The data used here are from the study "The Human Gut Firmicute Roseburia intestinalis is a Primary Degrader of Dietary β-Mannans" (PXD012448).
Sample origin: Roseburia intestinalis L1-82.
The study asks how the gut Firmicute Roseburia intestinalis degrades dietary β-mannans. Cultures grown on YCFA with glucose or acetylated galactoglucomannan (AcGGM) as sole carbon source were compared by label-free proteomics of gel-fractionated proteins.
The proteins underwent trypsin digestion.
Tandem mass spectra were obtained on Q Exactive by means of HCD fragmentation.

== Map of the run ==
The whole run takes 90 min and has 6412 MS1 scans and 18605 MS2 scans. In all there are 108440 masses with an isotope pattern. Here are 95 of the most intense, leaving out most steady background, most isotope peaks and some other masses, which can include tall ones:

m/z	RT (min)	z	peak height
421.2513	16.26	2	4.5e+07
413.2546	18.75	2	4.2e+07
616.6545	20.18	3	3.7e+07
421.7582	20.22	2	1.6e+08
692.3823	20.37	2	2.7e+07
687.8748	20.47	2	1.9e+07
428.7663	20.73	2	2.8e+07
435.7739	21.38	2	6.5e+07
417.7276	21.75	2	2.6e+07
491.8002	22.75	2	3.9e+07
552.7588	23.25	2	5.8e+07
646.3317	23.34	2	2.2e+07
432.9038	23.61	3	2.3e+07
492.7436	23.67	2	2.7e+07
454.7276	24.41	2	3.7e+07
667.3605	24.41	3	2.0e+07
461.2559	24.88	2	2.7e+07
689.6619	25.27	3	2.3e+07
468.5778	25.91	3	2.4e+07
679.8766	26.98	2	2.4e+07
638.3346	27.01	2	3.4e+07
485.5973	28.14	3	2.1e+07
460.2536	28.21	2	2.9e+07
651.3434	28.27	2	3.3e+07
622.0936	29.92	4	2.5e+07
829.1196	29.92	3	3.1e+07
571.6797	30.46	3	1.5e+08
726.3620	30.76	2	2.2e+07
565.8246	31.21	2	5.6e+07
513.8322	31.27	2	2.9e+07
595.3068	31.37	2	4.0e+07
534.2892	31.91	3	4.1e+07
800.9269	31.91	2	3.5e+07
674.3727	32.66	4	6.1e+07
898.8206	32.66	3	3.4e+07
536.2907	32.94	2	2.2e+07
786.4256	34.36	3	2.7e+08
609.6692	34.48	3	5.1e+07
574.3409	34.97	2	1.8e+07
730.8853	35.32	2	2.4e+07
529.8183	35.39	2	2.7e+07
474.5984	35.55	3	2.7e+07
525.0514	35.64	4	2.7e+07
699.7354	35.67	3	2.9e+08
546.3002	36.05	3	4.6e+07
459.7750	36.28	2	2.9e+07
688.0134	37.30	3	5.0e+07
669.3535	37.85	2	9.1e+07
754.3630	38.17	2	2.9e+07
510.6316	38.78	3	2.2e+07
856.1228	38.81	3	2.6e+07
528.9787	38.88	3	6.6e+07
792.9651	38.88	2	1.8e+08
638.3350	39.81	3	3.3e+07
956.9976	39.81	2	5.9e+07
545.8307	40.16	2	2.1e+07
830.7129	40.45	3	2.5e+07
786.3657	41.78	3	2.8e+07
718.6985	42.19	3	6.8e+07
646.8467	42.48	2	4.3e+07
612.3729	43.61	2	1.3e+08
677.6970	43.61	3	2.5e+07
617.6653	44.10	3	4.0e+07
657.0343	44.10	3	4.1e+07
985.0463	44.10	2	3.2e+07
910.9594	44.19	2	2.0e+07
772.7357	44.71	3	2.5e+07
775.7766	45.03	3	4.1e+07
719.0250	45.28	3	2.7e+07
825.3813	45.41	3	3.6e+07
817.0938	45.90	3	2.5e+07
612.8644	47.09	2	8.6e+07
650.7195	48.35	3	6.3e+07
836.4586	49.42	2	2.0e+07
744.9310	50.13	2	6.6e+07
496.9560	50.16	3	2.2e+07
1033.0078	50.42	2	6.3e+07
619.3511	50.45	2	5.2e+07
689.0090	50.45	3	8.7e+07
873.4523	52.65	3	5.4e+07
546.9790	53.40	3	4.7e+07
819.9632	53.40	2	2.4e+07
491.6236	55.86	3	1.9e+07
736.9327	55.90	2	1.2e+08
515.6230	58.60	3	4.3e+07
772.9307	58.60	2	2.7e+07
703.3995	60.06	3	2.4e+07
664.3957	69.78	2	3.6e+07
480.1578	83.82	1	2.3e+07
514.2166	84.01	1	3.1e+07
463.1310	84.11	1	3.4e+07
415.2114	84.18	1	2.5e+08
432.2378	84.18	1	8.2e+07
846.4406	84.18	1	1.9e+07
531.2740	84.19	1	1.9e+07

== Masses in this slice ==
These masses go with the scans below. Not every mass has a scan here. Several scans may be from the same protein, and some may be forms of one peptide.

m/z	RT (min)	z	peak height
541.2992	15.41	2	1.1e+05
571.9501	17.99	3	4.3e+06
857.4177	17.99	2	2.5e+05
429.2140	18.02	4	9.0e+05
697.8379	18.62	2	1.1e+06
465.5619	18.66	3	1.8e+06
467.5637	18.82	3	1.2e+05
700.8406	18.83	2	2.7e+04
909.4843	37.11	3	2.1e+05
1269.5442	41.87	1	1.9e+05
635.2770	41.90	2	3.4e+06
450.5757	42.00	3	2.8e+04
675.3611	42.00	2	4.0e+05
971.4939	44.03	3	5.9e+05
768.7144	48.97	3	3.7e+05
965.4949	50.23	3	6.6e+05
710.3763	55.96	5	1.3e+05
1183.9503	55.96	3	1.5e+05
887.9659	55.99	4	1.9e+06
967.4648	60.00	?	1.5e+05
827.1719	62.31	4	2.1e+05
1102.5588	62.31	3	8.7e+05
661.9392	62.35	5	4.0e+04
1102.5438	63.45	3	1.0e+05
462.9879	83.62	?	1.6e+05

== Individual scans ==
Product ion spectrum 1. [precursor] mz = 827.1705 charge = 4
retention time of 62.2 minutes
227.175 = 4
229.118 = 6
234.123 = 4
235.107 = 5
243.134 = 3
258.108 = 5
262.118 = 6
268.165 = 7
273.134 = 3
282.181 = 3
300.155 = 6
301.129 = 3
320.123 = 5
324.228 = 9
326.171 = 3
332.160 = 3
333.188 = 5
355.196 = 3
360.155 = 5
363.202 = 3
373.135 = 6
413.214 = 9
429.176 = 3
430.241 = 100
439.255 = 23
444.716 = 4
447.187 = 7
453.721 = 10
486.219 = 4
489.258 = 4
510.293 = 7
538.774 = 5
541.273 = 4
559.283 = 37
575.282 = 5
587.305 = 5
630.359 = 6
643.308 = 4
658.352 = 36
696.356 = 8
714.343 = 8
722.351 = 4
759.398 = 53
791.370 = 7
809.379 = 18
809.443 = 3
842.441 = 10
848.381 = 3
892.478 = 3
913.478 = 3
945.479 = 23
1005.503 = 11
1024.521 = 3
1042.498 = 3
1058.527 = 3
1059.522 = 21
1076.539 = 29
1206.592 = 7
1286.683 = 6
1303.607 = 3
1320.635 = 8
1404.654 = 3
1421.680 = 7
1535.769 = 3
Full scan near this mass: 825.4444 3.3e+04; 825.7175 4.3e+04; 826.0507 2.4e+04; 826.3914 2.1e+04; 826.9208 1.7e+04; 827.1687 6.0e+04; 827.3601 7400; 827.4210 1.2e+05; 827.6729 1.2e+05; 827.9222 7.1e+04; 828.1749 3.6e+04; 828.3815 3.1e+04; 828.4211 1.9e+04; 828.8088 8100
Best candidate: YAKPDFSPVAPLLDAGELTNFNWTVEPGTR
How sure: very strong, 99%
Interpreted peaks:
227.18 → int LL
229.12 → int LD
234.12 → int NF-CO
235.11 → b2
243.13 → int EL
258.11 → int AGE
262.12 → int NF
268.17 → int PVA
273.13 → int NW-CO
282.18 → int APL
300.16 → int LDA
301.13 → int NW
324.23 → int PLL
326.17 → int VEP
332.16 → int FSP
333.19 → y3
355.20 → int SPVA
360.16 → int PDF
363.20 → b3
373.14 → int DAGE
413.21 → y4-NH3
430.24 → y4
439.26 → int PLLD
444.72 → b8-H2O²⁺
447.19 → int PDFS
453.72 → b8²⁺
510.29 → int PLLDA
538.77 → b10²⁺
541.27 → y5-H2O
559.28 → y5
575.28 → b5
587.31 → b11²⁺
643.31 → int PDFSPV
658.35 → y6
722.35 → b6
759.40 → y7
791.37 → b7-H2O
809.38 → b7
945.48 → y8
1005.50 → b9
1024.52 → y28³⁺
1042.50 → y9-NH3
1058.53 → b10-H2O
1059.52 → y9
1076.54 → b10
1206.59 → y10
1286.68 → b12
1303.61 → y11-NH3
1320.64 → y11
1404.65 → y12-NH3
1421.68 → y12

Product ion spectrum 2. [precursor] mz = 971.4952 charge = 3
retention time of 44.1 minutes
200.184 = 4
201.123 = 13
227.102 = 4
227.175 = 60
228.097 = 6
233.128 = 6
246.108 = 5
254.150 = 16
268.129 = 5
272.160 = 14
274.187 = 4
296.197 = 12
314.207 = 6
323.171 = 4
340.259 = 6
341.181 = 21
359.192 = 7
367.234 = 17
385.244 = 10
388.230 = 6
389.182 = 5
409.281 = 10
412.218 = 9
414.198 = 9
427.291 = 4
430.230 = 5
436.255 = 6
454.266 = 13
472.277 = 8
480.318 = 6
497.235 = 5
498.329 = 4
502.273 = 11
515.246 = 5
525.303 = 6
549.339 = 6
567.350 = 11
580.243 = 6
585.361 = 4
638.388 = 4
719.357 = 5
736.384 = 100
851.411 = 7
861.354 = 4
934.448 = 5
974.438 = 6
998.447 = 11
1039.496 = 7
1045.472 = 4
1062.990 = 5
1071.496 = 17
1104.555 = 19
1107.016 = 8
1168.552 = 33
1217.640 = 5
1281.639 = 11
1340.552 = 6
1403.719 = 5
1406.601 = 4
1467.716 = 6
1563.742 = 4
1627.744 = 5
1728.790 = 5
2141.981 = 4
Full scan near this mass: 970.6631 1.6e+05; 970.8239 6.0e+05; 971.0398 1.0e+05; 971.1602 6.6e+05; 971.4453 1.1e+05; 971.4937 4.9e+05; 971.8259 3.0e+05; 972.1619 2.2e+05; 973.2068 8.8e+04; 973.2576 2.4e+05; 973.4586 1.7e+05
Best candidate: IVISASISPSTQTC[Carbamidomethyl]WIGIM[Oxidation]DPHNNVR
How sure: strong, 85%
Other contenders: something else [very weak, 15%]
Interpreted peaks:
228.10 → int SAS-H2O
246.11 → int SAS
254.15 → int ISA-H2O
272.16 → int ISA
274.19 → y2
359.19 → int ISAS
388.23 → y3
414.20 → int PSTQ
502.27 → y4
515.25 → int PSTQT
719.36 → y6-NH3
736.38 → y6
851.41 → y7
934.45 → y8-CH4SO
998.45 → y8
1039.50 → y18-CH4SO²⁺
1062.99 → y18-NH3²⁺
1071.50 → y18²⁺
1104.56 → y10-CH4SO
1168.55 → y10
1217.64 → y11-CH4SO
1281.64 → y11
1403.72 → y12-CH4SO
1467.72 → y12
1563.74 → y13-CH4SO
1627.74 → y13
1728.79 → y14
2141.98 → y18

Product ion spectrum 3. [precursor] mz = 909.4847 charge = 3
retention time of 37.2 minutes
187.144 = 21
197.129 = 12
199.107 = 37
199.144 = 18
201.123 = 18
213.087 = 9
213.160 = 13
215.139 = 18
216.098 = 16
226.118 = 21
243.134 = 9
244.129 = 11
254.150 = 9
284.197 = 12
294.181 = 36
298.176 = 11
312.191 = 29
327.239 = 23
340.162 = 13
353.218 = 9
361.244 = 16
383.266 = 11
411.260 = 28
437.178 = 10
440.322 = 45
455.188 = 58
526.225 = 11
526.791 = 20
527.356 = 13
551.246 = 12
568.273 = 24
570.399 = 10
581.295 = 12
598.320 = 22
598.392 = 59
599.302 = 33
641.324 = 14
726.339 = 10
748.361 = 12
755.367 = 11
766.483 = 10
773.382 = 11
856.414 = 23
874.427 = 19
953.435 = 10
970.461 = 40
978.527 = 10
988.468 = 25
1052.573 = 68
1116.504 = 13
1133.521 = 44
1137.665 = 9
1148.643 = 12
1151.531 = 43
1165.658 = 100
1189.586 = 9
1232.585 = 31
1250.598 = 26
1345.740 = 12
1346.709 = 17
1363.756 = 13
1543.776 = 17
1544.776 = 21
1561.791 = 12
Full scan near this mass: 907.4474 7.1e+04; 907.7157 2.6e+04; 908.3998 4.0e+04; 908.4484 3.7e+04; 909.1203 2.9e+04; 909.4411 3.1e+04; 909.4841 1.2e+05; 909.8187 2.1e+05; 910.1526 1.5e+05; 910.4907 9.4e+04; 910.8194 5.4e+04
Best candidate: no confident match

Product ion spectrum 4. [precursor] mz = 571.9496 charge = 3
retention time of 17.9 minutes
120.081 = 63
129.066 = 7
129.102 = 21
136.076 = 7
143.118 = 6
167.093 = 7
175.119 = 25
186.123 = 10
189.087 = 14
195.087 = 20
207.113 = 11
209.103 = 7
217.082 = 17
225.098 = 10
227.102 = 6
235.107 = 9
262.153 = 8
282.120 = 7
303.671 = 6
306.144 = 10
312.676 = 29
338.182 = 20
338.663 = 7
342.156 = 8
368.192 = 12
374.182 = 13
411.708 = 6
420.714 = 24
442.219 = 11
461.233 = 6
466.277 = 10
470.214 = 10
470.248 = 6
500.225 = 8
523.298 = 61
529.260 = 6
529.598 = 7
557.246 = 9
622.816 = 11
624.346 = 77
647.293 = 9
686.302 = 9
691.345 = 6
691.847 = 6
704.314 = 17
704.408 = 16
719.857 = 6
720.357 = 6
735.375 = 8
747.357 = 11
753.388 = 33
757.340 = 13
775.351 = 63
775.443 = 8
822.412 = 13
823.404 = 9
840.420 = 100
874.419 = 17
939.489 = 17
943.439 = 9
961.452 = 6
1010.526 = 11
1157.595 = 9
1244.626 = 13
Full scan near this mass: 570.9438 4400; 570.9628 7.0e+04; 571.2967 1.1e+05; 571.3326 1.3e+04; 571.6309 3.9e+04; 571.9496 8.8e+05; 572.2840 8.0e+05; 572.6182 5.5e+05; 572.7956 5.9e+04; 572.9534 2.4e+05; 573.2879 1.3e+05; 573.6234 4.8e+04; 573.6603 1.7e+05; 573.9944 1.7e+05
Best candidate: GAFGHSFAVSETGKYR
How sure: very strong, 99%
Interpreted peaks:
120.08 → immonium F
129.07 → b2
136.08 → immonium Y
167.09 → int GH-CO
175.12 → y1
186.12 → int GK
189.09 → int SE-CO
195.09 → int GH
207.11 → int SF-CO
217.08 → int SE
225.10 → int HS
235.11 → int SF
262.15 → y4²⁺
282.12 → int GHS
303.67 → y5-H2O²⁺
306.14 → int SFA
312.68 → y5²⁺
338.18 → y2
342.16 → int FGH
368.19 → y6-H2O²⁺
411.71 → y7-H2O²⁺
420.71 → y7²⁺
442.22 → a5
466.28 → y3
470.21 → b5
470.25 → y8²⁺
523.30 → y4
529.26 → y14³⁺
529.60 → y14³⁺ M+1
557.25 → b6
622.82 → y11²⁺
624.35 → y5
686.30 → b7-H2O
691.35 → y12²⁺
691.85 → y12²⁺ M+1
704.31 → b7
719.86 → y13²⁺
720.36 → y13²⁺ M+1
735.38 → y6-H2O
747.36 → a8
753.39 → y6
757.34 → b8-H2O
775.35 → b8
822.41 → y7-H2O
840.42 → y7
874.42 → b9
939.49 → y8
943.44 → b10-H2O
961.45 → b10
1010.53 → y9
1157.60 → y10
1244.63 → y11

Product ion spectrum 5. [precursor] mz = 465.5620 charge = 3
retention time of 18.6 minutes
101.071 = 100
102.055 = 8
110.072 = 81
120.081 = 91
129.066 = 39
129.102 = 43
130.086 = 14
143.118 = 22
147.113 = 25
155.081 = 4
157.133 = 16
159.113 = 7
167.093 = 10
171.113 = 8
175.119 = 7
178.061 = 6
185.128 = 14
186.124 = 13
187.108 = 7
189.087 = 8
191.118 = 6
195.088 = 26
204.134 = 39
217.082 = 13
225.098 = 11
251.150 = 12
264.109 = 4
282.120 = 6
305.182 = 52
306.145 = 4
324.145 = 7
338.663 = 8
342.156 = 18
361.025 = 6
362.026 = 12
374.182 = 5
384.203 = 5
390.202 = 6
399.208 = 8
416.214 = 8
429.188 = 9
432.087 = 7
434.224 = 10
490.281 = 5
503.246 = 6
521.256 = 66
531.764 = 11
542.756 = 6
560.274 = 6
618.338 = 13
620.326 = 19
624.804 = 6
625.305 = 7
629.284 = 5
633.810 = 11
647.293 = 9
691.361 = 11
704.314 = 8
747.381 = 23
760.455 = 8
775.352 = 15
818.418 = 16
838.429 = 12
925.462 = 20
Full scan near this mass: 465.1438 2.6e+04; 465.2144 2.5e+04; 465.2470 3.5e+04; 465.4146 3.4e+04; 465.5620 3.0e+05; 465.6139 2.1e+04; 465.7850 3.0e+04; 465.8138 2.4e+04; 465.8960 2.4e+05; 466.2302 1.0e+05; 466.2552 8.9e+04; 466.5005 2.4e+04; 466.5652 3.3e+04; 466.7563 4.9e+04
Relative to scan 4, this peptide measures about 319.16 Da lighter. Shared peaks include scan 4's b2, b7 and b8. Shifted by that mass: scan 4's y3 to 147.11 (y1 here), y4 to 204.13 (y2 here), y5 to 305.18 (y3 here), y6 to 434.22 (y4 here), y7 to 521.26 (y5 here).
Best candidate: GAFGHSFAVSETGK
How sure: very strong, 99%
Interpreted peaks:
101.07 → a2
102.06 → immonium E
110.07 → immonium H
120.08 → immonium F
129.07 → b2
129.10 → y1-H2O
130.09 → y1-NH3
143.12 → int AV-CO
147.11 → y1
167.09 → int GH-CO
171.11 → int AV
186.12 → y2-H2O
187.11 → y2-NH3
189.09 → int SE-CO
195.09 → int GH
204.13 → y2
217.08 → int SE
225.10 → int HS
264.11 → int GHS-H2O
282.12 → int GHS
305.18 → y3
306.15 → int SFA
342.16 → int FGH
416.21 → y4-H2O
429.19 → int FGHS
434.22 → y4
503.25 → y5-H2O
521.26 → y5
531.76 → y10²⁺
560.27 → y11²⁺
620.33 → y6
624.80 → y12-H2O²⁺
625.31 → y12-H2O²⁺ M+1
633.81 → y12²⁺
691.36 → y7
704.31 → b7
775.35 → b8
838.43 → y8
925.46 → y9

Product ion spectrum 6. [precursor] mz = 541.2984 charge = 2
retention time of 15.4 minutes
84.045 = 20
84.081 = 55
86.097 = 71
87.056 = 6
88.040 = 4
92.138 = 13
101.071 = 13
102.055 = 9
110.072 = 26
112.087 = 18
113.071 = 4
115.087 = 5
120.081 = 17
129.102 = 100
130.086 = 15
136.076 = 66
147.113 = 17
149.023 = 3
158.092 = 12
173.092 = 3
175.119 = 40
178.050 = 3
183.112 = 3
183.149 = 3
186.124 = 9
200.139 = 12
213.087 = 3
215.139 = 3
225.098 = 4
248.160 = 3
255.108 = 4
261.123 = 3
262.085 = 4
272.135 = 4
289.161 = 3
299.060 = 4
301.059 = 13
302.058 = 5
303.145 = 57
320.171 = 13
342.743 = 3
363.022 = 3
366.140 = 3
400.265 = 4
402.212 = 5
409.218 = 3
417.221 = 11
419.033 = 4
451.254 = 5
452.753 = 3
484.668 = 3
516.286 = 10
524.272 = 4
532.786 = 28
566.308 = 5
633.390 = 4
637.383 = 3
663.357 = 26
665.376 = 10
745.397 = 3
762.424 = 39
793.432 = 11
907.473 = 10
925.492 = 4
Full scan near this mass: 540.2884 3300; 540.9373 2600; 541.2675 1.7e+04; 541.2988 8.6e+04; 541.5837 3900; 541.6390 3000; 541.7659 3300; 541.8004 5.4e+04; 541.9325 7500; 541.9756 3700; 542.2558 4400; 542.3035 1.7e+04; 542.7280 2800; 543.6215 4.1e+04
Best candidate: YRVFVQNR
How sure: very strong, 99%
Interpreted peaks:
84.05 → immonium Q-NH3
87.06 → immonium N
101.07 → immonium Q
112.09 → immonium R-NH3
120.08 → immonium F
136.08 → immonium Y
158.09 → y1-NH3
175.12 → y1
272.14 → y2-NH3
289.16 → y2
303.15 → b2-NH3
320.17 → b2
402.21 → b3-NH3
417.22 → y3
451.25 → y7-NH3²⁺
516.29 → y4
532.79 → p-NH3²⁺
566.31 → b4
637.38 → a5
663.36 → y5
665.38 → b5
745.40 → y6-NH3
762.42 → y6
793.43 → b6
907.47 → b7

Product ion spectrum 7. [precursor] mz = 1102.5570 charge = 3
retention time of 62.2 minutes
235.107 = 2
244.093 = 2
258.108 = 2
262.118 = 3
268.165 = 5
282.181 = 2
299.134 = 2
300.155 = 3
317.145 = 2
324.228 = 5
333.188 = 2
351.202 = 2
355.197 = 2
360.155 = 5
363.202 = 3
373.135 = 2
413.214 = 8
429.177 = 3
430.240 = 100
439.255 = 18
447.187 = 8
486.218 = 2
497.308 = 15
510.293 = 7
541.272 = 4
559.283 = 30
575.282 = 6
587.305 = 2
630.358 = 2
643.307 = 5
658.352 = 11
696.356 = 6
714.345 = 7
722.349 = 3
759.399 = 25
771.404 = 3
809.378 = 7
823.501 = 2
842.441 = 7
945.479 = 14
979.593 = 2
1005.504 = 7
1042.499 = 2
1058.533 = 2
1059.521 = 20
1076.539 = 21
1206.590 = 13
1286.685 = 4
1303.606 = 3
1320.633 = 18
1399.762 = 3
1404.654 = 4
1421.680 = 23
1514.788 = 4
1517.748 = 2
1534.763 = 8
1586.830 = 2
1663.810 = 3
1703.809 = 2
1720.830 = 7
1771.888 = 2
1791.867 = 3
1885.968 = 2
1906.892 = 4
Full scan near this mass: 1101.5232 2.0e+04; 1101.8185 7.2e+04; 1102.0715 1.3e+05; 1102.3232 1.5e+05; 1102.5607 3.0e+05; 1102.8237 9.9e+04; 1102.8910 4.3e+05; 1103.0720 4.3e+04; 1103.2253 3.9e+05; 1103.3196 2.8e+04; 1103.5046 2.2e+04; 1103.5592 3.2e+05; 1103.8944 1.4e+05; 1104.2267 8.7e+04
The same neutral mass as scan 1, at another charge and at about the same time. Shared peaks include that scan's y5, y6, y7, y8, y9, y10, y11 and y12.
Best candidate: YAKPDFSPVAPLLDAGELTNFNWTVEPGTR
How sure: very strong, 99%
Interpreted peaks:
235.11 → b2
244.09 → int DAG
258.11 → int AGE
262.12 → int NF
268.17 → int PVA
282.18 → int APL
300.16 → int LDA
324.23 → int PLL
333.19 → y3
355.20 → int SPVA
360.16 → int PDF
363.20 → b3
373.14 → int DAGE
413.21 → y4-NH3
430.24 → y4
439.26 → int PLLD
447.19 → int PDFS
510.29 → int PLLDA
541.27 → y5-H2O
559.28 → y5
575.28 → b5
587.31 → b11²⁺
643.31 → int PDFSPV
658.35 → y6
722.35 → b6
759.40 → y7
809.38 → b7
945.48 → y8
1005.50 → b9
1042.50 → y9-NH3
1058.53 → b10-H2O
1059.52 → y9
1076.54 → b10
1206.59 → y10
1286.69 → b12
1303.61 → y11-NH3
1320.63 → y11
1399.76 → b13
1404.65 → y12-NH3
1421.68 → y12
1514.79 → b14
1517.75 → y13-NH3
1534.76 → y13
1663.81 → y14
1703.81 → y15-NH3
1720.83 → y15
1771.89 → b17
1791.87 → y16
1906.89 → y17

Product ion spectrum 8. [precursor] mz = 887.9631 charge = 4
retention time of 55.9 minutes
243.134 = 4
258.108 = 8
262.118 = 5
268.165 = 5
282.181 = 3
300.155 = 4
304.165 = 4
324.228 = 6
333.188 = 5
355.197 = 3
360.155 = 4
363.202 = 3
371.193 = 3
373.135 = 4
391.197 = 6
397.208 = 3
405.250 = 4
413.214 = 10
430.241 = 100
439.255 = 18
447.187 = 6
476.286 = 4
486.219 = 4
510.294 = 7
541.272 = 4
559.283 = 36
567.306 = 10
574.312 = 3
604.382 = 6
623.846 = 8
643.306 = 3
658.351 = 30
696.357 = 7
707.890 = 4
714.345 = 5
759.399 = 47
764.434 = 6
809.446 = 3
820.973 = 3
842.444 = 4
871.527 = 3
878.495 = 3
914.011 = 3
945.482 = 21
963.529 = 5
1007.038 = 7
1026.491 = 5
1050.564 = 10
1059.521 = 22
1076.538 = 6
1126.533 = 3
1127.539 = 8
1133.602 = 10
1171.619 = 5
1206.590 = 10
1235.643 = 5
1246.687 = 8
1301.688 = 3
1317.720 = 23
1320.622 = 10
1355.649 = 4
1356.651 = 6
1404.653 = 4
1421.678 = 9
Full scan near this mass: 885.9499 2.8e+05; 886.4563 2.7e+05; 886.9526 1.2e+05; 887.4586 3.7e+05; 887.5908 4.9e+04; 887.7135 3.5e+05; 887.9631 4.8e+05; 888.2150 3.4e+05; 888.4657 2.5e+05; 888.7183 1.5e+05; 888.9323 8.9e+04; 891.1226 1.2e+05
Best candidate: IKYAKPDFSPVAPLLDAGELTNFNWTVEPGTR isolated at M+2
How sure: very strong, 98%
Interpreted peaks:
243.13 → int EL
258.11 → int AGE
262.12 → int NF
268.17 → int PVA
282.18 → int APL
300.16 → int LDA
324.23 → int PLL
333.19 → y3
355.20 → int SPVA
360.16 → int PDF
363.20 → int KYA
371.19 → int AGEL
373.14 → int DAGE
405.25 → b3
413.21 → y4-NH3
430.24 → y4
439.26 → int PLLD
447.19 → int PDFS
476.29 → b4
510.29 → int PLLDA
541.27 → y5-H2O
559.28 → y5
574.31 → b10²⁺
604.38 → b5
623.85 → b11²⁺
643.31 → int PDFSPV
658.35 → y6
707.89 → b13²⁺
759.40 → y7
764.43 → b14²⁺
820.97 → b15²⁺
878.50 → b16²⁺
914.01 → b17²⁺
945.48 → y8
963.53 → b8
1007.04 → b19²⁺
1050.56 → b9
1059.52 → y9
1206.59 → y10
1246.69 → b11
1301.69 → b24²⁺
1317.72 → b12
1320.62 → y11
1404.65 → y12-NH3
1421.68 → y12

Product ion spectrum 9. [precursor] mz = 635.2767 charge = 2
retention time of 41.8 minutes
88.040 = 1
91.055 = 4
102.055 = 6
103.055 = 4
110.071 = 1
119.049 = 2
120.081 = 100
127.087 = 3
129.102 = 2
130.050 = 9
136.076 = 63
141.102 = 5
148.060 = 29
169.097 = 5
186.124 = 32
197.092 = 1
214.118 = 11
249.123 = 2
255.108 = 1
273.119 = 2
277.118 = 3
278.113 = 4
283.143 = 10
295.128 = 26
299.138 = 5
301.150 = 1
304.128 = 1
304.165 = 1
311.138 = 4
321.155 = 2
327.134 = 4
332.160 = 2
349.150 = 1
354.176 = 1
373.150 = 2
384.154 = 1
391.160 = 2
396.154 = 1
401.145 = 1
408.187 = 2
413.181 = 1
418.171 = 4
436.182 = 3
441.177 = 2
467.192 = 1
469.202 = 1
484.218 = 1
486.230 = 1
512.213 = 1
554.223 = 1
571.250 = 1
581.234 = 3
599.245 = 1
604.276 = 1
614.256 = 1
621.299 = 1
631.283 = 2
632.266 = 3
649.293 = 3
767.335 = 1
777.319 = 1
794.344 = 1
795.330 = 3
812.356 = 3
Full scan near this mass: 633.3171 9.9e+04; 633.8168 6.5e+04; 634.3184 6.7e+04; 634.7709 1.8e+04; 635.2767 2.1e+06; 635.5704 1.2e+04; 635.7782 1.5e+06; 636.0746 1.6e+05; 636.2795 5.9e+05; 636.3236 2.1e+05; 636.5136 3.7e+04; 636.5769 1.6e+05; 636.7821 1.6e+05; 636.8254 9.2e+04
Best candidate: NVSAGGYYYFE
How sure: very strong, 99%
Interpreted peaks:
102.06 → immonium E
120.08 → immonium F
130.05 → y1-H2O
136.08 → immonium Y
148.06 → y1
186.12 → a2
197.09 → b2-NH3
214.12 → b2
273.12 → int SAGG
277.12 → y2-H2O
278.11 → int GGY
283.14 → b3-H2O
295.13 → y2
299.14 → int YY-CO
301.15 → b3
311.14 → int YF
327.13 → int YY
349.15 → int AGGY
354.18 → b4-H2O
384.15 → int GYY
441.18 → int GGYY
469.20 → b6-NH3
486.23 → b6
621.30 → a7
631.28 → b7-H2O
632.27 → b7-NH3
649.29 → b7
794.34 → b8-H2O
795.33 → b8-NH3
812.36 → b8

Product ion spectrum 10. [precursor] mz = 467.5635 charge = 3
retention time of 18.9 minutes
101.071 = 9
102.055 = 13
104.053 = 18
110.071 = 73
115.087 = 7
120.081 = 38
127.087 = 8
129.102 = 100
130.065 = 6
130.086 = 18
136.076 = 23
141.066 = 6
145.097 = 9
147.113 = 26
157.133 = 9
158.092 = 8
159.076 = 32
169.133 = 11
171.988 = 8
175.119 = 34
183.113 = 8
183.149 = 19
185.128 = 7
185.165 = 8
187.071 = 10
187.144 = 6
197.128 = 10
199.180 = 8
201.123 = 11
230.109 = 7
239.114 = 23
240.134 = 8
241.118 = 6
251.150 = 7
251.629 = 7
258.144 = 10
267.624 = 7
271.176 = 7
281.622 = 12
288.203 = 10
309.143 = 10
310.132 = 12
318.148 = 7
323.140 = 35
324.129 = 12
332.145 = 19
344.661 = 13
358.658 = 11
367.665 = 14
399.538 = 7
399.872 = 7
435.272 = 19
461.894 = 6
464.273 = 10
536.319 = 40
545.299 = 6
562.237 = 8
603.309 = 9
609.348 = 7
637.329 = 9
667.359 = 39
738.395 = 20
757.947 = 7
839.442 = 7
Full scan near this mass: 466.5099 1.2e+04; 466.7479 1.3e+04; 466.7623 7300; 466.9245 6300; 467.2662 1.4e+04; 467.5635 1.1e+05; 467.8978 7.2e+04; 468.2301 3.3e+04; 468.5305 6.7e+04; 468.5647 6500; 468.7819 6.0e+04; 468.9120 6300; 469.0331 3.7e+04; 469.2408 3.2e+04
Best candidate: DAHTHTAMTFLR
How sure: very strong, 99%
Interpreted peaks:
104.05 → immonium M
110.07 → immonium H
120.08 → immonium F
158.09 → y1-NH3
159.08 → a2
175.12 → y1
187.07 → b2
239.11 → int HT
271.18 → y2-NH3
281.62 → b5²⁺
288.20 → y2
323.14 → b6-H2O²⁺
324.13 → b3
332.15 → b6²⁺
358.66 → b7-H2O²⁺
367.67 → b7²⁺
435.27 → y3
536.32 → y4
562.24 → b5
667.36 → y5
738.40 → y6
839.44 → y7

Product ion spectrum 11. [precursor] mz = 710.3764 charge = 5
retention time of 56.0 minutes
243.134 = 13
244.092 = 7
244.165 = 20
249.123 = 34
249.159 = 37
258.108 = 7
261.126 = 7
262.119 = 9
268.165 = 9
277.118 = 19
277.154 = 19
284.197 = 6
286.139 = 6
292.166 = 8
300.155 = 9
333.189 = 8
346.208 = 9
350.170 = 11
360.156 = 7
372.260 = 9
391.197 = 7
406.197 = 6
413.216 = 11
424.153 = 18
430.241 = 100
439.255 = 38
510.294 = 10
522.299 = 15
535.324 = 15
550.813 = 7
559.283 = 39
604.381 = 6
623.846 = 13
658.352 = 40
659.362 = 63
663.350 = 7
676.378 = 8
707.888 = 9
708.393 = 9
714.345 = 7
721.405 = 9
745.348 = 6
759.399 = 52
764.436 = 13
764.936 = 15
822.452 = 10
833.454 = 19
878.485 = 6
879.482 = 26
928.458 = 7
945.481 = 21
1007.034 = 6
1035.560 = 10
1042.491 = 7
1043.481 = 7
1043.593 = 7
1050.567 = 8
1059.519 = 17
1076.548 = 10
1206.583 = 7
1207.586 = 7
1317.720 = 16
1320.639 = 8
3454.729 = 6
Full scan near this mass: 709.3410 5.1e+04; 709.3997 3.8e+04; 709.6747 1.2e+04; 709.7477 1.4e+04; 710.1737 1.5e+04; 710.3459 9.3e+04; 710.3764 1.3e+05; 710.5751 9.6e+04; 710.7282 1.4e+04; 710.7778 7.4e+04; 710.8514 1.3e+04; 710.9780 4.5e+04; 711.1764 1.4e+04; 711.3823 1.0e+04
Best candidate: IKYAKPDFSPVAPLLDAGELTNFNWTVEPGTR isolated at M+1
How sure: very strong, 98%
Interpreted peaks:
243.13 → int EL
244.09 → int DAG
258.11 → int AGE
262.12 → int NF
268.17 → int PVA
292.17 → int KY
300.16 → int LDA
333.19 → y3
360.16 → int PDF
413.22 → y4-NH3
430.24 → y4
439.26 → int PLLD
510.29 → int PLLDA
559.28 → y5
604.38 → b5
623.85 → b11²⁺
658.35 → y6
659.36 → b12²⁺
707.89 → b13²⁺
708.39 → b13²⁺ M+1
759.40 → y7
764.44 → b14²⁺
764.94 → b14²⁺ M+1
878.49 → b16²⁺
928.46 → y8-NH3
945.48 → y8
1007.03 → b19²⁺
1042.49 → y9-NH3
1050.57 → b9
1059.52 → y9
1206.58 → y10
1207.59 → y10 M+1
1317.72 → b12
1320.64 → y11

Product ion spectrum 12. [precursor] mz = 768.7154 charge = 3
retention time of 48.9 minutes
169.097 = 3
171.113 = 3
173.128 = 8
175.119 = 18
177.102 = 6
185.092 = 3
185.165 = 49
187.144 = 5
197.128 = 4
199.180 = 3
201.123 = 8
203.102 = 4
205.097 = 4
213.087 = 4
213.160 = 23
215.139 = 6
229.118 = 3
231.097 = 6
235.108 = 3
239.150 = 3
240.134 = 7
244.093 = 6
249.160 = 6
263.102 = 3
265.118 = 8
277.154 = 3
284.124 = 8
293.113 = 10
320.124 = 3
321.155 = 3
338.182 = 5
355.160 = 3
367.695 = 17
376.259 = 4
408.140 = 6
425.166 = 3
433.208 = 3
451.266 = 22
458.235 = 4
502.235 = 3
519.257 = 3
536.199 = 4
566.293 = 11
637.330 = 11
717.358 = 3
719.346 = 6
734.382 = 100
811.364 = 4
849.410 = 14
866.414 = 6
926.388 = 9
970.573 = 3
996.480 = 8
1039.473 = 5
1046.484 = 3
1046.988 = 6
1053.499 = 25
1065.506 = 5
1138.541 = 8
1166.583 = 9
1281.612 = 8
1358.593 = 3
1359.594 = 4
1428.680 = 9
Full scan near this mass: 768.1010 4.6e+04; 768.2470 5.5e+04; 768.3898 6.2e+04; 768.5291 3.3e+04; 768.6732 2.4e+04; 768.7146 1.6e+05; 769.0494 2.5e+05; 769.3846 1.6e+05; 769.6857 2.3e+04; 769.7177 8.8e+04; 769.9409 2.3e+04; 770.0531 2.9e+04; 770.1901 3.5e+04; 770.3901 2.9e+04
Best candidate: VLYEDQKFDIGFDPADIYR
How sure: very strong, 99%
Interpreted peaks:
169.10 → int PA
171.11 → int IG
175.12 → y1
177.10 → int GF-CO
185.09 → int DP-CO
185.17 → a2
201.12 → int DI-CO
205.10 → int GF
213.09 → int DP
213.16 → b2
229.12 → int DI
235.11 → int FD-CO
244.09 → int DQ
249.16 → int LY-CO
263.10 → int FD
265.12 → int YE-CO
277.15 → int LY
284.12 → int DPA
293.11 → int YE
320.12 → int GFD
321.16 → y2-NH3
338.18 → y2
367.70 → y6²⁺
408.14 → int YED
433.21 → int FDIG
451.27 → y3
519.26 → int DQKF
536.20 → int YEDQ
566.29 → y4
637.33 → y5
717.36 → y6-NH3
734.38 → y6
849.41 → y7
996.48 → y8
1046.48 → y17²⁺
1046.99 → y17²⁺ M+1
1053.50 → y9
1065.51 → b18²⁺
1138.54 → b9
1166.58 → y10
1281.61 → y11
1428.68 → y12

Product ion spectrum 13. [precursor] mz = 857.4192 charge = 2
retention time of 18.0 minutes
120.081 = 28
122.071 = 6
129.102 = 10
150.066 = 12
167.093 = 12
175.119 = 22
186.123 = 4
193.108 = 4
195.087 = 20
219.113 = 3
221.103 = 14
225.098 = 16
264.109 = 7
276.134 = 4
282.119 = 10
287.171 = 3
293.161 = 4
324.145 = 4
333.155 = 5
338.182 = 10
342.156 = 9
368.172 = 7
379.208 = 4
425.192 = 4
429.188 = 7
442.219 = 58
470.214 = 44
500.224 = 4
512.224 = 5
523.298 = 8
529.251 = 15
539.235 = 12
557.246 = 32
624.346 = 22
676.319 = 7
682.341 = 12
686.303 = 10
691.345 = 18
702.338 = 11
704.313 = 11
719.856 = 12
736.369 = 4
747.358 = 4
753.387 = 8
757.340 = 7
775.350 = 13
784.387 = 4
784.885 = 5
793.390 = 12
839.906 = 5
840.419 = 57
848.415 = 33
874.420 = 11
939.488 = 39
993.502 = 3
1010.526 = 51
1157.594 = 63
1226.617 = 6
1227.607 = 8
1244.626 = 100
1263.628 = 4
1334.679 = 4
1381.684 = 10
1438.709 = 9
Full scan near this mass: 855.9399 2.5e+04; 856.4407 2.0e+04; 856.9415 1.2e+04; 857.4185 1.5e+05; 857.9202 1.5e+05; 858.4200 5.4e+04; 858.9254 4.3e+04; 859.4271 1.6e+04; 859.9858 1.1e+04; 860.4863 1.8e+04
Same neutral mass as scan 4, in a different charge state and at about the same time. Recurring here: that scan's y6, y7, y8, y9, y10, y11, y12²⁺ and y13²⁺.
Best candidate: GAFGHSFAVSETGKYR
How sure: very strong, 99%
Interpreted peaks:
120.08 → immonium F
167.09 → int GH-CO
175.12 → y1
186.12 → int GK
195.09 → int GH
219.11 → int AF
225.10 → int HS
264.11 → int GHS-H2O
276.13 → b3
282.12 → int GHS
287.17 → int TGK
333.16 → b4
338.18 → y2
342.16 → int FGH
429.19 → int FGHS
442.22 → a5
470.21 → b5
523.30 → y4
529.25 → a6
539.24 → b6-H2O
557.25 → b6
624.35 → y5
676.32 → a7
682.34 → y12-H2O²⁺
686.30 → b7-H2O
691.35 → y12²⁺
704.31 → b7
719.86 → y13²⁺
747.36 → a8
753.39 → y6
757.34 → b8-H2O
775.35 → b8
784.39 → y14-H2O²⁺
784.89 → y14-NH3²⁺
793.39 → y14²⁺
840.42 → y7
848.42 → p-H2O²⁺
874.42 → b9
939.49 → y8
993.50 → y9-NH3
1010.53 → y9
1157.59 → y10
1226.62 → y11-H2O
1227.61 → y11-NH3
1244.63 → y11
1381.68 → y12
1438.71 → y13

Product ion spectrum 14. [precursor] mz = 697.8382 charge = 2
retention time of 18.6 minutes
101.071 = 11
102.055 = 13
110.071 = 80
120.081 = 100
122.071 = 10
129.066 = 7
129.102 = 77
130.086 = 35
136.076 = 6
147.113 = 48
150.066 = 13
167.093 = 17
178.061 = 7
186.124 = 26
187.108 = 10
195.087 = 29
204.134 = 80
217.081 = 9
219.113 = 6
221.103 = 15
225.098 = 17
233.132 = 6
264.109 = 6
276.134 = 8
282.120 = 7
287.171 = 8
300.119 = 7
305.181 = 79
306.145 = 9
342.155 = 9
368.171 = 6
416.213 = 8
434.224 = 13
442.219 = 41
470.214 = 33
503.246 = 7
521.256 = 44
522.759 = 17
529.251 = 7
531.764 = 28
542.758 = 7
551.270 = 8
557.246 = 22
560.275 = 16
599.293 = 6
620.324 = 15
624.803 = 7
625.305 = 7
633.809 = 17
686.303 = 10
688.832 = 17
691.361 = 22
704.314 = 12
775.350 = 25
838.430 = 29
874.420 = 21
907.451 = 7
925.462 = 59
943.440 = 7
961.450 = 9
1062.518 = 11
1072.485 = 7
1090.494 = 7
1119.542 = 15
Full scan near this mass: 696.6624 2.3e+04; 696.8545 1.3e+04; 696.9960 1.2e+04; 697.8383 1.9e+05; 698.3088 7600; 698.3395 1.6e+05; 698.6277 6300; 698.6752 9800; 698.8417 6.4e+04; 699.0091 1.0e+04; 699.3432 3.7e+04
The same neutral mass as scan 5, in a different charge state and at about the same time. Recurring here: that scan's y5, y6, y7, y8, y9, y10²⁺, y11²⁺ and y12²⁺.
Best candidate: GAFGHSFAVSETGK
How sure: very strong, 99%
Interpreted peaks:
101.07 → a2
102.06 → immonium E
110.07 → immonium H
120.08 → immonium F
129.07 → b2
129.10 → y1-H2O
130.09 → y1-NH3
147.11 → y1
167.09 → int GH-CO
186.12 → y2-H2O
187.11 → y2-NH3
195.09 → int GH
204.13 → y2
217.08 → int SE
219.11 → int AF
225.10 → int HS
264.11 → int GHS-H2O
276.13 → b3
282.12 → int GHS
287.17 → y3-H2O
305.18 → y3
306.15 → int SFA
342.16 → int FGH
416.21 → y4-H2O
434.22 → y4
442.22 → a5
470.21 → b5
503.25 → y5-H2O
521.26 → y5
522.76 → y10-H2O²⁺
529.25 → a6
531.76 → y10²⁺
551.27 → y11-H2O²⁺
557.25 → b6
560.28 → y11²⁺
620.32 → y6
624.80 → y12-H2O²⁺
625.31 → y12-H2O²⁺ M+1
633.81 → y12²⁺
686.30 → b7-H2O
688.83 → p-H2O²⁺
691.36 → y7
704.31 → b7
775.35 → b8
838.43 → y8
874.42 → b9
907.45 → y9-H2O
925.46 → y9
943.44 → b10-H2O
961.45 → b10
1062.52 → y10
1072.49 → b11-H2O
1090.49 → b11
1119.54 → y11

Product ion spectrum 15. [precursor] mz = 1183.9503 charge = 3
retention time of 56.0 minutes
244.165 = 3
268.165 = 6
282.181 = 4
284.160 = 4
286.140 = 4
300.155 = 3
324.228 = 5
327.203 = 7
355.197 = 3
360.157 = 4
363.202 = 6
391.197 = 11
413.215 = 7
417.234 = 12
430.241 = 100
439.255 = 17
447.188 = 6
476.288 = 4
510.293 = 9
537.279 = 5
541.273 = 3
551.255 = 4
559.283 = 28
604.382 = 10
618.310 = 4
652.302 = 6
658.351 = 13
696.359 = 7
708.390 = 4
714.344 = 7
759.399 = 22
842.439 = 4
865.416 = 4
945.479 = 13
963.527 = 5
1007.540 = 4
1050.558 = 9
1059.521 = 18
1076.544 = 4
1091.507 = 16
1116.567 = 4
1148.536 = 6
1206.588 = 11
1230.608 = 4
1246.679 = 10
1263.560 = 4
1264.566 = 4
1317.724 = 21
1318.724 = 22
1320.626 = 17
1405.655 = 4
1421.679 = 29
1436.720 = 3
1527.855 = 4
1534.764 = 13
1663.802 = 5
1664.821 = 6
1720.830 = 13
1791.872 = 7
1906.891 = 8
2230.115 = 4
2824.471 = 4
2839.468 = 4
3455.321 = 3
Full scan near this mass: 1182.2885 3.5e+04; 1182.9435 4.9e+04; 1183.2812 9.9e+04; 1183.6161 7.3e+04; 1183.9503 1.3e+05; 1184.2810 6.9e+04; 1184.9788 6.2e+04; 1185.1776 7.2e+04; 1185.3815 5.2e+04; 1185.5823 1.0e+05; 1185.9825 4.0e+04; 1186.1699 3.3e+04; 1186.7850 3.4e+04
Best candidate: IKYAKPDFSPVAPLLDAGELTNFNWTVEPGTR isolated at M+3
How sure: very strong, 99%
Interpreted peaks:
268.17 → int PVA
282.18 → int APL
284.16 → int SPV
300.16 → int LDA
324.23 → int PLL
355.20 → int SPVA
360.16 → int PDF
363.20 → int KYA
413.22 → y4-NH3
430.24 → y4
439.26 → int PLLD
447.19 → int PDFS
476.29 → b4
510.29 → int PLLDA
541.27 → y5-H2O
559.28 → y5
604.38 → b5
652.30 → y11-NH3²⁺
658.35 → y6
759.40 → y7
945.48 → y8
963.53 → b8
1050.56 → b9
1059.52 → y9
1206.59 → y10
1246.68 → b11
1317.72 → b12
1318.72 → b12 M+1
1320.63 → y11
1421.68 → y12
1436.72 → b26-NH3²⁺
1527.86 → b14
1534.76 → y13
1663.80 → y14
1720.83 → y15
1791.87 → y16
1906.89 → y17
2230.12 → y20

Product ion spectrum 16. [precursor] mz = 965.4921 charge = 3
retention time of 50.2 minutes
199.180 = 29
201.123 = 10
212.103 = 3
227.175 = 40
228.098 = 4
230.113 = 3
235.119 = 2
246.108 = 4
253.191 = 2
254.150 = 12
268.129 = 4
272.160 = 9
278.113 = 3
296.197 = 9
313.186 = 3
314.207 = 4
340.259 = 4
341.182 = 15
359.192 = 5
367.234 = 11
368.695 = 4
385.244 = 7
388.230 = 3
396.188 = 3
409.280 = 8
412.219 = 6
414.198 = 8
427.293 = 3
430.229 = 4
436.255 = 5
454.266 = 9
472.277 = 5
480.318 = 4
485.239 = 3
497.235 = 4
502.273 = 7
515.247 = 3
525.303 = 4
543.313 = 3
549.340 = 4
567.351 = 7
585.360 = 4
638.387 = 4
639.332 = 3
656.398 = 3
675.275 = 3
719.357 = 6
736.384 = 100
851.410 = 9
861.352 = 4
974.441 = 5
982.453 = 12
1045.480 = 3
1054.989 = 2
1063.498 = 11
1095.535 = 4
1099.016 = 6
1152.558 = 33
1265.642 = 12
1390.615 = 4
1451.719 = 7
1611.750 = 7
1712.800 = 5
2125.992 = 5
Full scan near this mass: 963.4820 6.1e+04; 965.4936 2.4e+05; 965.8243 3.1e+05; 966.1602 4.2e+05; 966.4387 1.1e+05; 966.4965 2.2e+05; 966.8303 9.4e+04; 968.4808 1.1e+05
Best candidate: ILISASIAPSTQTC[Carbamidomethyl]WIGIMDPHNNVR
How sure: very strong, 99%
Interpreted peaks:
199.18 → a2
201.12 → int IS
212.10 → int TQ-H2O
227.18 → b2
228.10 → int SAS-H2O
230.11 → int TQ
235.12 → int PH
246.11 → int SAS
254.15 → int ISA-H2O
272.16 → int ISA
296.20 → int LIS-H2O
314.21 → int LIS
340.26 → b3
359.19 → int ISAS
368.70 → y6²⁺
385.24 → int LISA
388.23 → y3
409.28 → b4-H2O
414.20 → int PSTQ
427.29 → b4
480.32 → b5-H2O
502.27 → y4
515.25 → int PSTQT
567.35 → b6-H2O
585.36 → b6
639.33 → y5
675.28 → int PSTQTC[Carbamidomethyl]
719.36 → y6-NH3
736.38 → y6
851.41 → y7
982.45 → y8
1054.99 → y18-NH3²⁺
1063.50 → y18²⁺
1095.54 → y9
1099.02 → y19²⁺
1152.56 → y10
1265.64 → y11
1451.72 → y12
1611.75 → y13
1712.80 → y14
2125.99 → y18

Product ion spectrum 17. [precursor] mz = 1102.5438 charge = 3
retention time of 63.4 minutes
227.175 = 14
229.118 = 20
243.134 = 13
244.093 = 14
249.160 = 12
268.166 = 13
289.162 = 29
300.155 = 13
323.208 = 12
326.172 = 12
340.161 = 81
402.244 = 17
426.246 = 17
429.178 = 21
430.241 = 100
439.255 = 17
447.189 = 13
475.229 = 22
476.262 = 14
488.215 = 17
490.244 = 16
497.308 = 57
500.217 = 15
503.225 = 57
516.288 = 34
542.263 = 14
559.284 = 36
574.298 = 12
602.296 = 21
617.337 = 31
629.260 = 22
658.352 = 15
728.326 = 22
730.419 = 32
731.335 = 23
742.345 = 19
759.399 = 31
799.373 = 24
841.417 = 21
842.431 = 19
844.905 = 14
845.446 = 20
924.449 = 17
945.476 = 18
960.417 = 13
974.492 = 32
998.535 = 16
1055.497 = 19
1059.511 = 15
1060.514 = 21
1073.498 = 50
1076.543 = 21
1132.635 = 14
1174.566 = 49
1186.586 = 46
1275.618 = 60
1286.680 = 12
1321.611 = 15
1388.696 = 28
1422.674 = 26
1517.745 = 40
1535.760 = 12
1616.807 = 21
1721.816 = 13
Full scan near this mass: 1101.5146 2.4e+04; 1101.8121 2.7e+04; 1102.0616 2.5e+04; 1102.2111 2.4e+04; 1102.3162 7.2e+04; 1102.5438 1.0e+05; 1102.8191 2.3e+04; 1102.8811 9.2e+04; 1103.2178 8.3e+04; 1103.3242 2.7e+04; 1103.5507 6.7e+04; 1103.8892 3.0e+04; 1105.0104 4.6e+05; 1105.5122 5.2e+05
The same precursor as scan 7. The peaks in common include scan 7's b10, b12, y4, y5, y6, y7 and y8.
Best candidate: YAKPDFSPVAPLLDAGELTNFNWTVEPGTR
How sure: strong, 90%
Interpreted peaks:
430.24 → y4
559.28 → y5
658.35 → y6
759.40 → y7
945.48 → y8
1076.54 → b10
1286.68 → b12
1517.75 → y13-NH3
Likely also present: IPMAEAEVTMIPQNYVELTAEEDLTNINR/3 at m/z 1102.21, with y2 289.16, y3 402.24, y4 516.29, b5 542.26, y5 617.34, y6 730.42, b7 742.35, b8 841.42, y7 845.45, y8 974.49, b10 1073.50, y10 1174.57, b11 1186.59, y11 1275.62, y12 1388.70, y14 1616.81

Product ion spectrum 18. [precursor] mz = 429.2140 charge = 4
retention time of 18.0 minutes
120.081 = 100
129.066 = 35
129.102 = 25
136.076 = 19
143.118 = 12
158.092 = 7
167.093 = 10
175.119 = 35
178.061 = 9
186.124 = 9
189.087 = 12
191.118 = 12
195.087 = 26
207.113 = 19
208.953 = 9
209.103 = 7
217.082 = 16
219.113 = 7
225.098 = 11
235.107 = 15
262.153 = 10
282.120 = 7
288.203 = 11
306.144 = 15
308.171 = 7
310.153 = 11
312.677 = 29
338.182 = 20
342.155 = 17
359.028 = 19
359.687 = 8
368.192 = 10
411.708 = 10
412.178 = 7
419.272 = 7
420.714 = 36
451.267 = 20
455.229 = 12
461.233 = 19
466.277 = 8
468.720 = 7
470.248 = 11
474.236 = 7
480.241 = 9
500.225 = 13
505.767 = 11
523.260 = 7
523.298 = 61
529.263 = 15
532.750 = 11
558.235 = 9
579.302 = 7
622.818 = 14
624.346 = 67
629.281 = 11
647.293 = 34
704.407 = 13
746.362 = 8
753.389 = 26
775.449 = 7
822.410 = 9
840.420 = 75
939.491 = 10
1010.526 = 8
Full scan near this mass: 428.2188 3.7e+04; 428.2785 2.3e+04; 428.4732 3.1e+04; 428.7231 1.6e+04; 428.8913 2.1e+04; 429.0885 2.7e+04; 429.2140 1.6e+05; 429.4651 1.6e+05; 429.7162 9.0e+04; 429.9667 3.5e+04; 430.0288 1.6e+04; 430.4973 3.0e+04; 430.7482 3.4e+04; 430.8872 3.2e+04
The same neutral mass as scan 4, at another charge and at about the same time. The peaks in common include scan 4's y6, y7, y7²⁺, y8, y8²⁺, y9, y11²⁺ and y14³⁺.
Best candidate: GAFGHSFAVSETGKYR
How sure: very strong, 99%
Interpreted peaks:
120.08 → immonium F
129.07 → b2
136.08 → immonium Y
158.09 → y1-NH3
167.09 → int GH-CO
175.12 → y1
186.12 → int GK
189.09 → int SE-CO
191.12 → int AF-CO
195.09 → int GH
207.11 → int SF-CO
217.08 → int SE
219.11 → int AF
225.10 → int HS
235.11 → int SF
262.15 → y4²⁺
282.12 → int GHS
306.14 → int SFA
312.68 → y5²⁺
338.18 → y2
342.16 → int FGH
368.19 → y6-H2O²⁺
411.71 → y7-H2O²⁺
420.71 → y7²⁺
461.23 → y12³⁺
466.28 → y3
470.25 → y8²⁺
480.24 → y13³⁺
505.77 → y9²⁺
523.30 → y4
529.26 → y14³⁺
579.30 → y10²⁺
622.82 → y11²⁺
624.35 → y5
753.39 → y6
822.41 → y7-H2O
840.42 → y7
939.49 → y8
1010.53 → y9

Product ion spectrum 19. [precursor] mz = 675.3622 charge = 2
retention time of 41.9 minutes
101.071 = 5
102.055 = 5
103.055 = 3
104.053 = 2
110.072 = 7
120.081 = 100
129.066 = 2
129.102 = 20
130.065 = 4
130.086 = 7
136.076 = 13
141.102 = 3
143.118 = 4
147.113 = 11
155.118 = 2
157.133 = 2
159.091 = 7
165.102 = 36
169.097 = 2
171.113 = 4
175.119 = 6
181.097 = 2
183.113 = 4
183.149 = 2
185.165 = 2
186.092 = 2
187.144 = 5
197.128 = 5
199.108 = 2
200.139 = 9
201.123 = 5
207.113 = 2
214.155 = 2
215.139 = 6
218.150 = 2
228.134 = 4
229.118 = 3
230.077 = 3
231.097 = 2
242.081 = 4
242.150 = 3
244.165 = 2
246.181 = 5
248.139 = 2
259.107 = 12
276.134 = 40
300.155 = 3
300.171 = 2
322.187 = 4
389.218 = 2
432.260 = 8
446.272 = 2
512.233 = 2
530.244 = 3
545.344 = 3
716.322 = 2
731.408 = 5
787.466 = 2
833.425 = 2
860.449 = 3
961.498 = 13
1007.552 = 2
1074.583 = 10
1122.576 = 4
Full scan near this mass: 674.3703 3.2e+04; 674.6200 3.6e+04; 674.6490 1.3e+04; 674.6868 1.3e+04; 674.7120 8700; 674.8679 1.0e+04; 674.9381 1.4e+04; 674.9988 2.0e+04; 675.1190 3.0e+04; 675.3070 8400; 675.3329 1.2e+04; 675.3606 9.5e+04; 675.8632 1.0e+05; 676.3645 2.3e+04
Best candidate: FQITEGELWVK
How sure: very strong, 99%
Interpreted peaks:
101.07 → immonium Q
102.06 → immonium E
120.08 → immonium F
129.10 → y1-H2O
130.09 → y1-NH3
147.11 → y1
159.09 → immonium W
187.14 → int IT-CO
197.13 → int IT-H2O
214.16 → int QI-CO
215.14 → int IT
231.10 → int TE
242.15 → int QI
246.18 → y2
248.14 → a2
259.11 → b2-NH3
276.13 → b2
300.16 → int GEL
300.17 → int LW
389.22 → b3
432.26 → y3
545.34 → y4
731.41 → y6
860.45 → y7
961.50 → y8
1074.58 → y9

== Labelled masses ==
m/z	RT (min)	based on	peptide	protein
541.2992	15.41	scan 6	YRVFVQNR	Peptidase, M56 family (C7G782)
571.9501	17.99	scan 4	GAFGHSFAVSETGKYR	Peptidase, M56 family (C7G782)
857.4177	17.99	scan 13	GAFGHSFAVSETGKYR	Peptidase, M56 family (C7G782)
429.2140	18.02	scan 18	GAFGHSFAVSETGKYR	Peptidase, M56 family (C7G782)
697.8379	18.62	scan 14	GAFGHSFAVSETGK	Peptidase, M56 family (C7G782)
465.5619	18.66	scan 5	GAFGHSFAVSETGK	Peptidase, M56 family (C7G782)
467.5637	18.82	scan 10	DAHTHTAMTFLR	mtaD
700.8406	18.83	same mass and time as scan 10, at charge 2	DAHTHTAMTFLR	mtaD
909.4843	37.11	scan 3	not assigned	-
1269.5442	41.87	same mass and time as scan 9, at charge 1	NVSAGGYYYFE	Peptidase, M56 family (C7G782)
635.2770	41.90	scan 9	NVSAGGYYYFE	Peptidase, M56 family (C7G782)
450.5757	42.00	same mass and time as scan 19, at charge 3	FQITEGELWVK	mtaD
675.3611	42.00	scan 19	FQITEGELWVK	mtaD
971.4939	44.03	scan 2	IVISASISPSTQTC[Carbamidomethyl]WIGIM[Oxidation]DPHNNVR	a variant or close relative of Peptidase, M56 family (C7G782)
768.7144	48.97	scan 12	VLYEDQKFDIGFDPADIYR	mtaD
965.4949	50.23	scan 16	ILISASIAPSTQTC[Carbamidomethyl]WIGIMDPHNNVR	Peptidase, M56 family (C7G782)
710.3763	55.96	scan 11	IKYAKPDFSPVAPLLDAGELTNFNWTVEPGTR isolated at M+1	Peptidase, M56 family (C7G782)
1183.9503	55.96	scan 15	IKYAKPDFSPVAPLLDAGELTNFNWTVEPGTR isolated at M+3	Peptidase, M56 family (C7G782)
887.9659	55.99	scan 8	IKYAKPDFSPVAPLLDAGELTNFNWTVEPGTR isolated at M+2	Peptidase, M56 family (C7G782)
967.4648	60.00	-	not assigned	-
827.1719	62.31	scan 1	YAKPDFSPVAPLLDAGELTNFNWTVEPGTR	Peptidase, M56 family (C7G782)
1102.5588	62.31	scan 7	YAKPDFSPVAPLLDAGELTNFNWTVEPGTR	Peptidase, M56 family (C7G782)
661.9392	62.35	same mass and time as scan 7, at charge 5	YAKPDFSPVAPLLDAGELTNFNWTVEPGTR	Peptidase, M56 family (C7G782)
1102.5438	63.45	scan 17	YAKPDFSPVAPLLDAGELTNFNWTVEPGTR	Peptidase, M56 family (C7G782)
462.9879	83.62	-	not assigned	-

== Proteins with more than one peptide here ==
- Scans 1, 2, 4, 5, 6, 7, 8, 9, 11, 13, 14, 15, 16, 17 and 18: 8 peptides of Peptidase, M56 family (RIL182_03227, C7G782) or of its close relatives.
- Scans 10, 12 and 19: 3 peptides of 5-methylthioadenosine/S-adenosylhomocysteine deaminase (mtaD, C7G837). These scans cover residues 19-29, 72-83 and 405-423 of its 433 residues.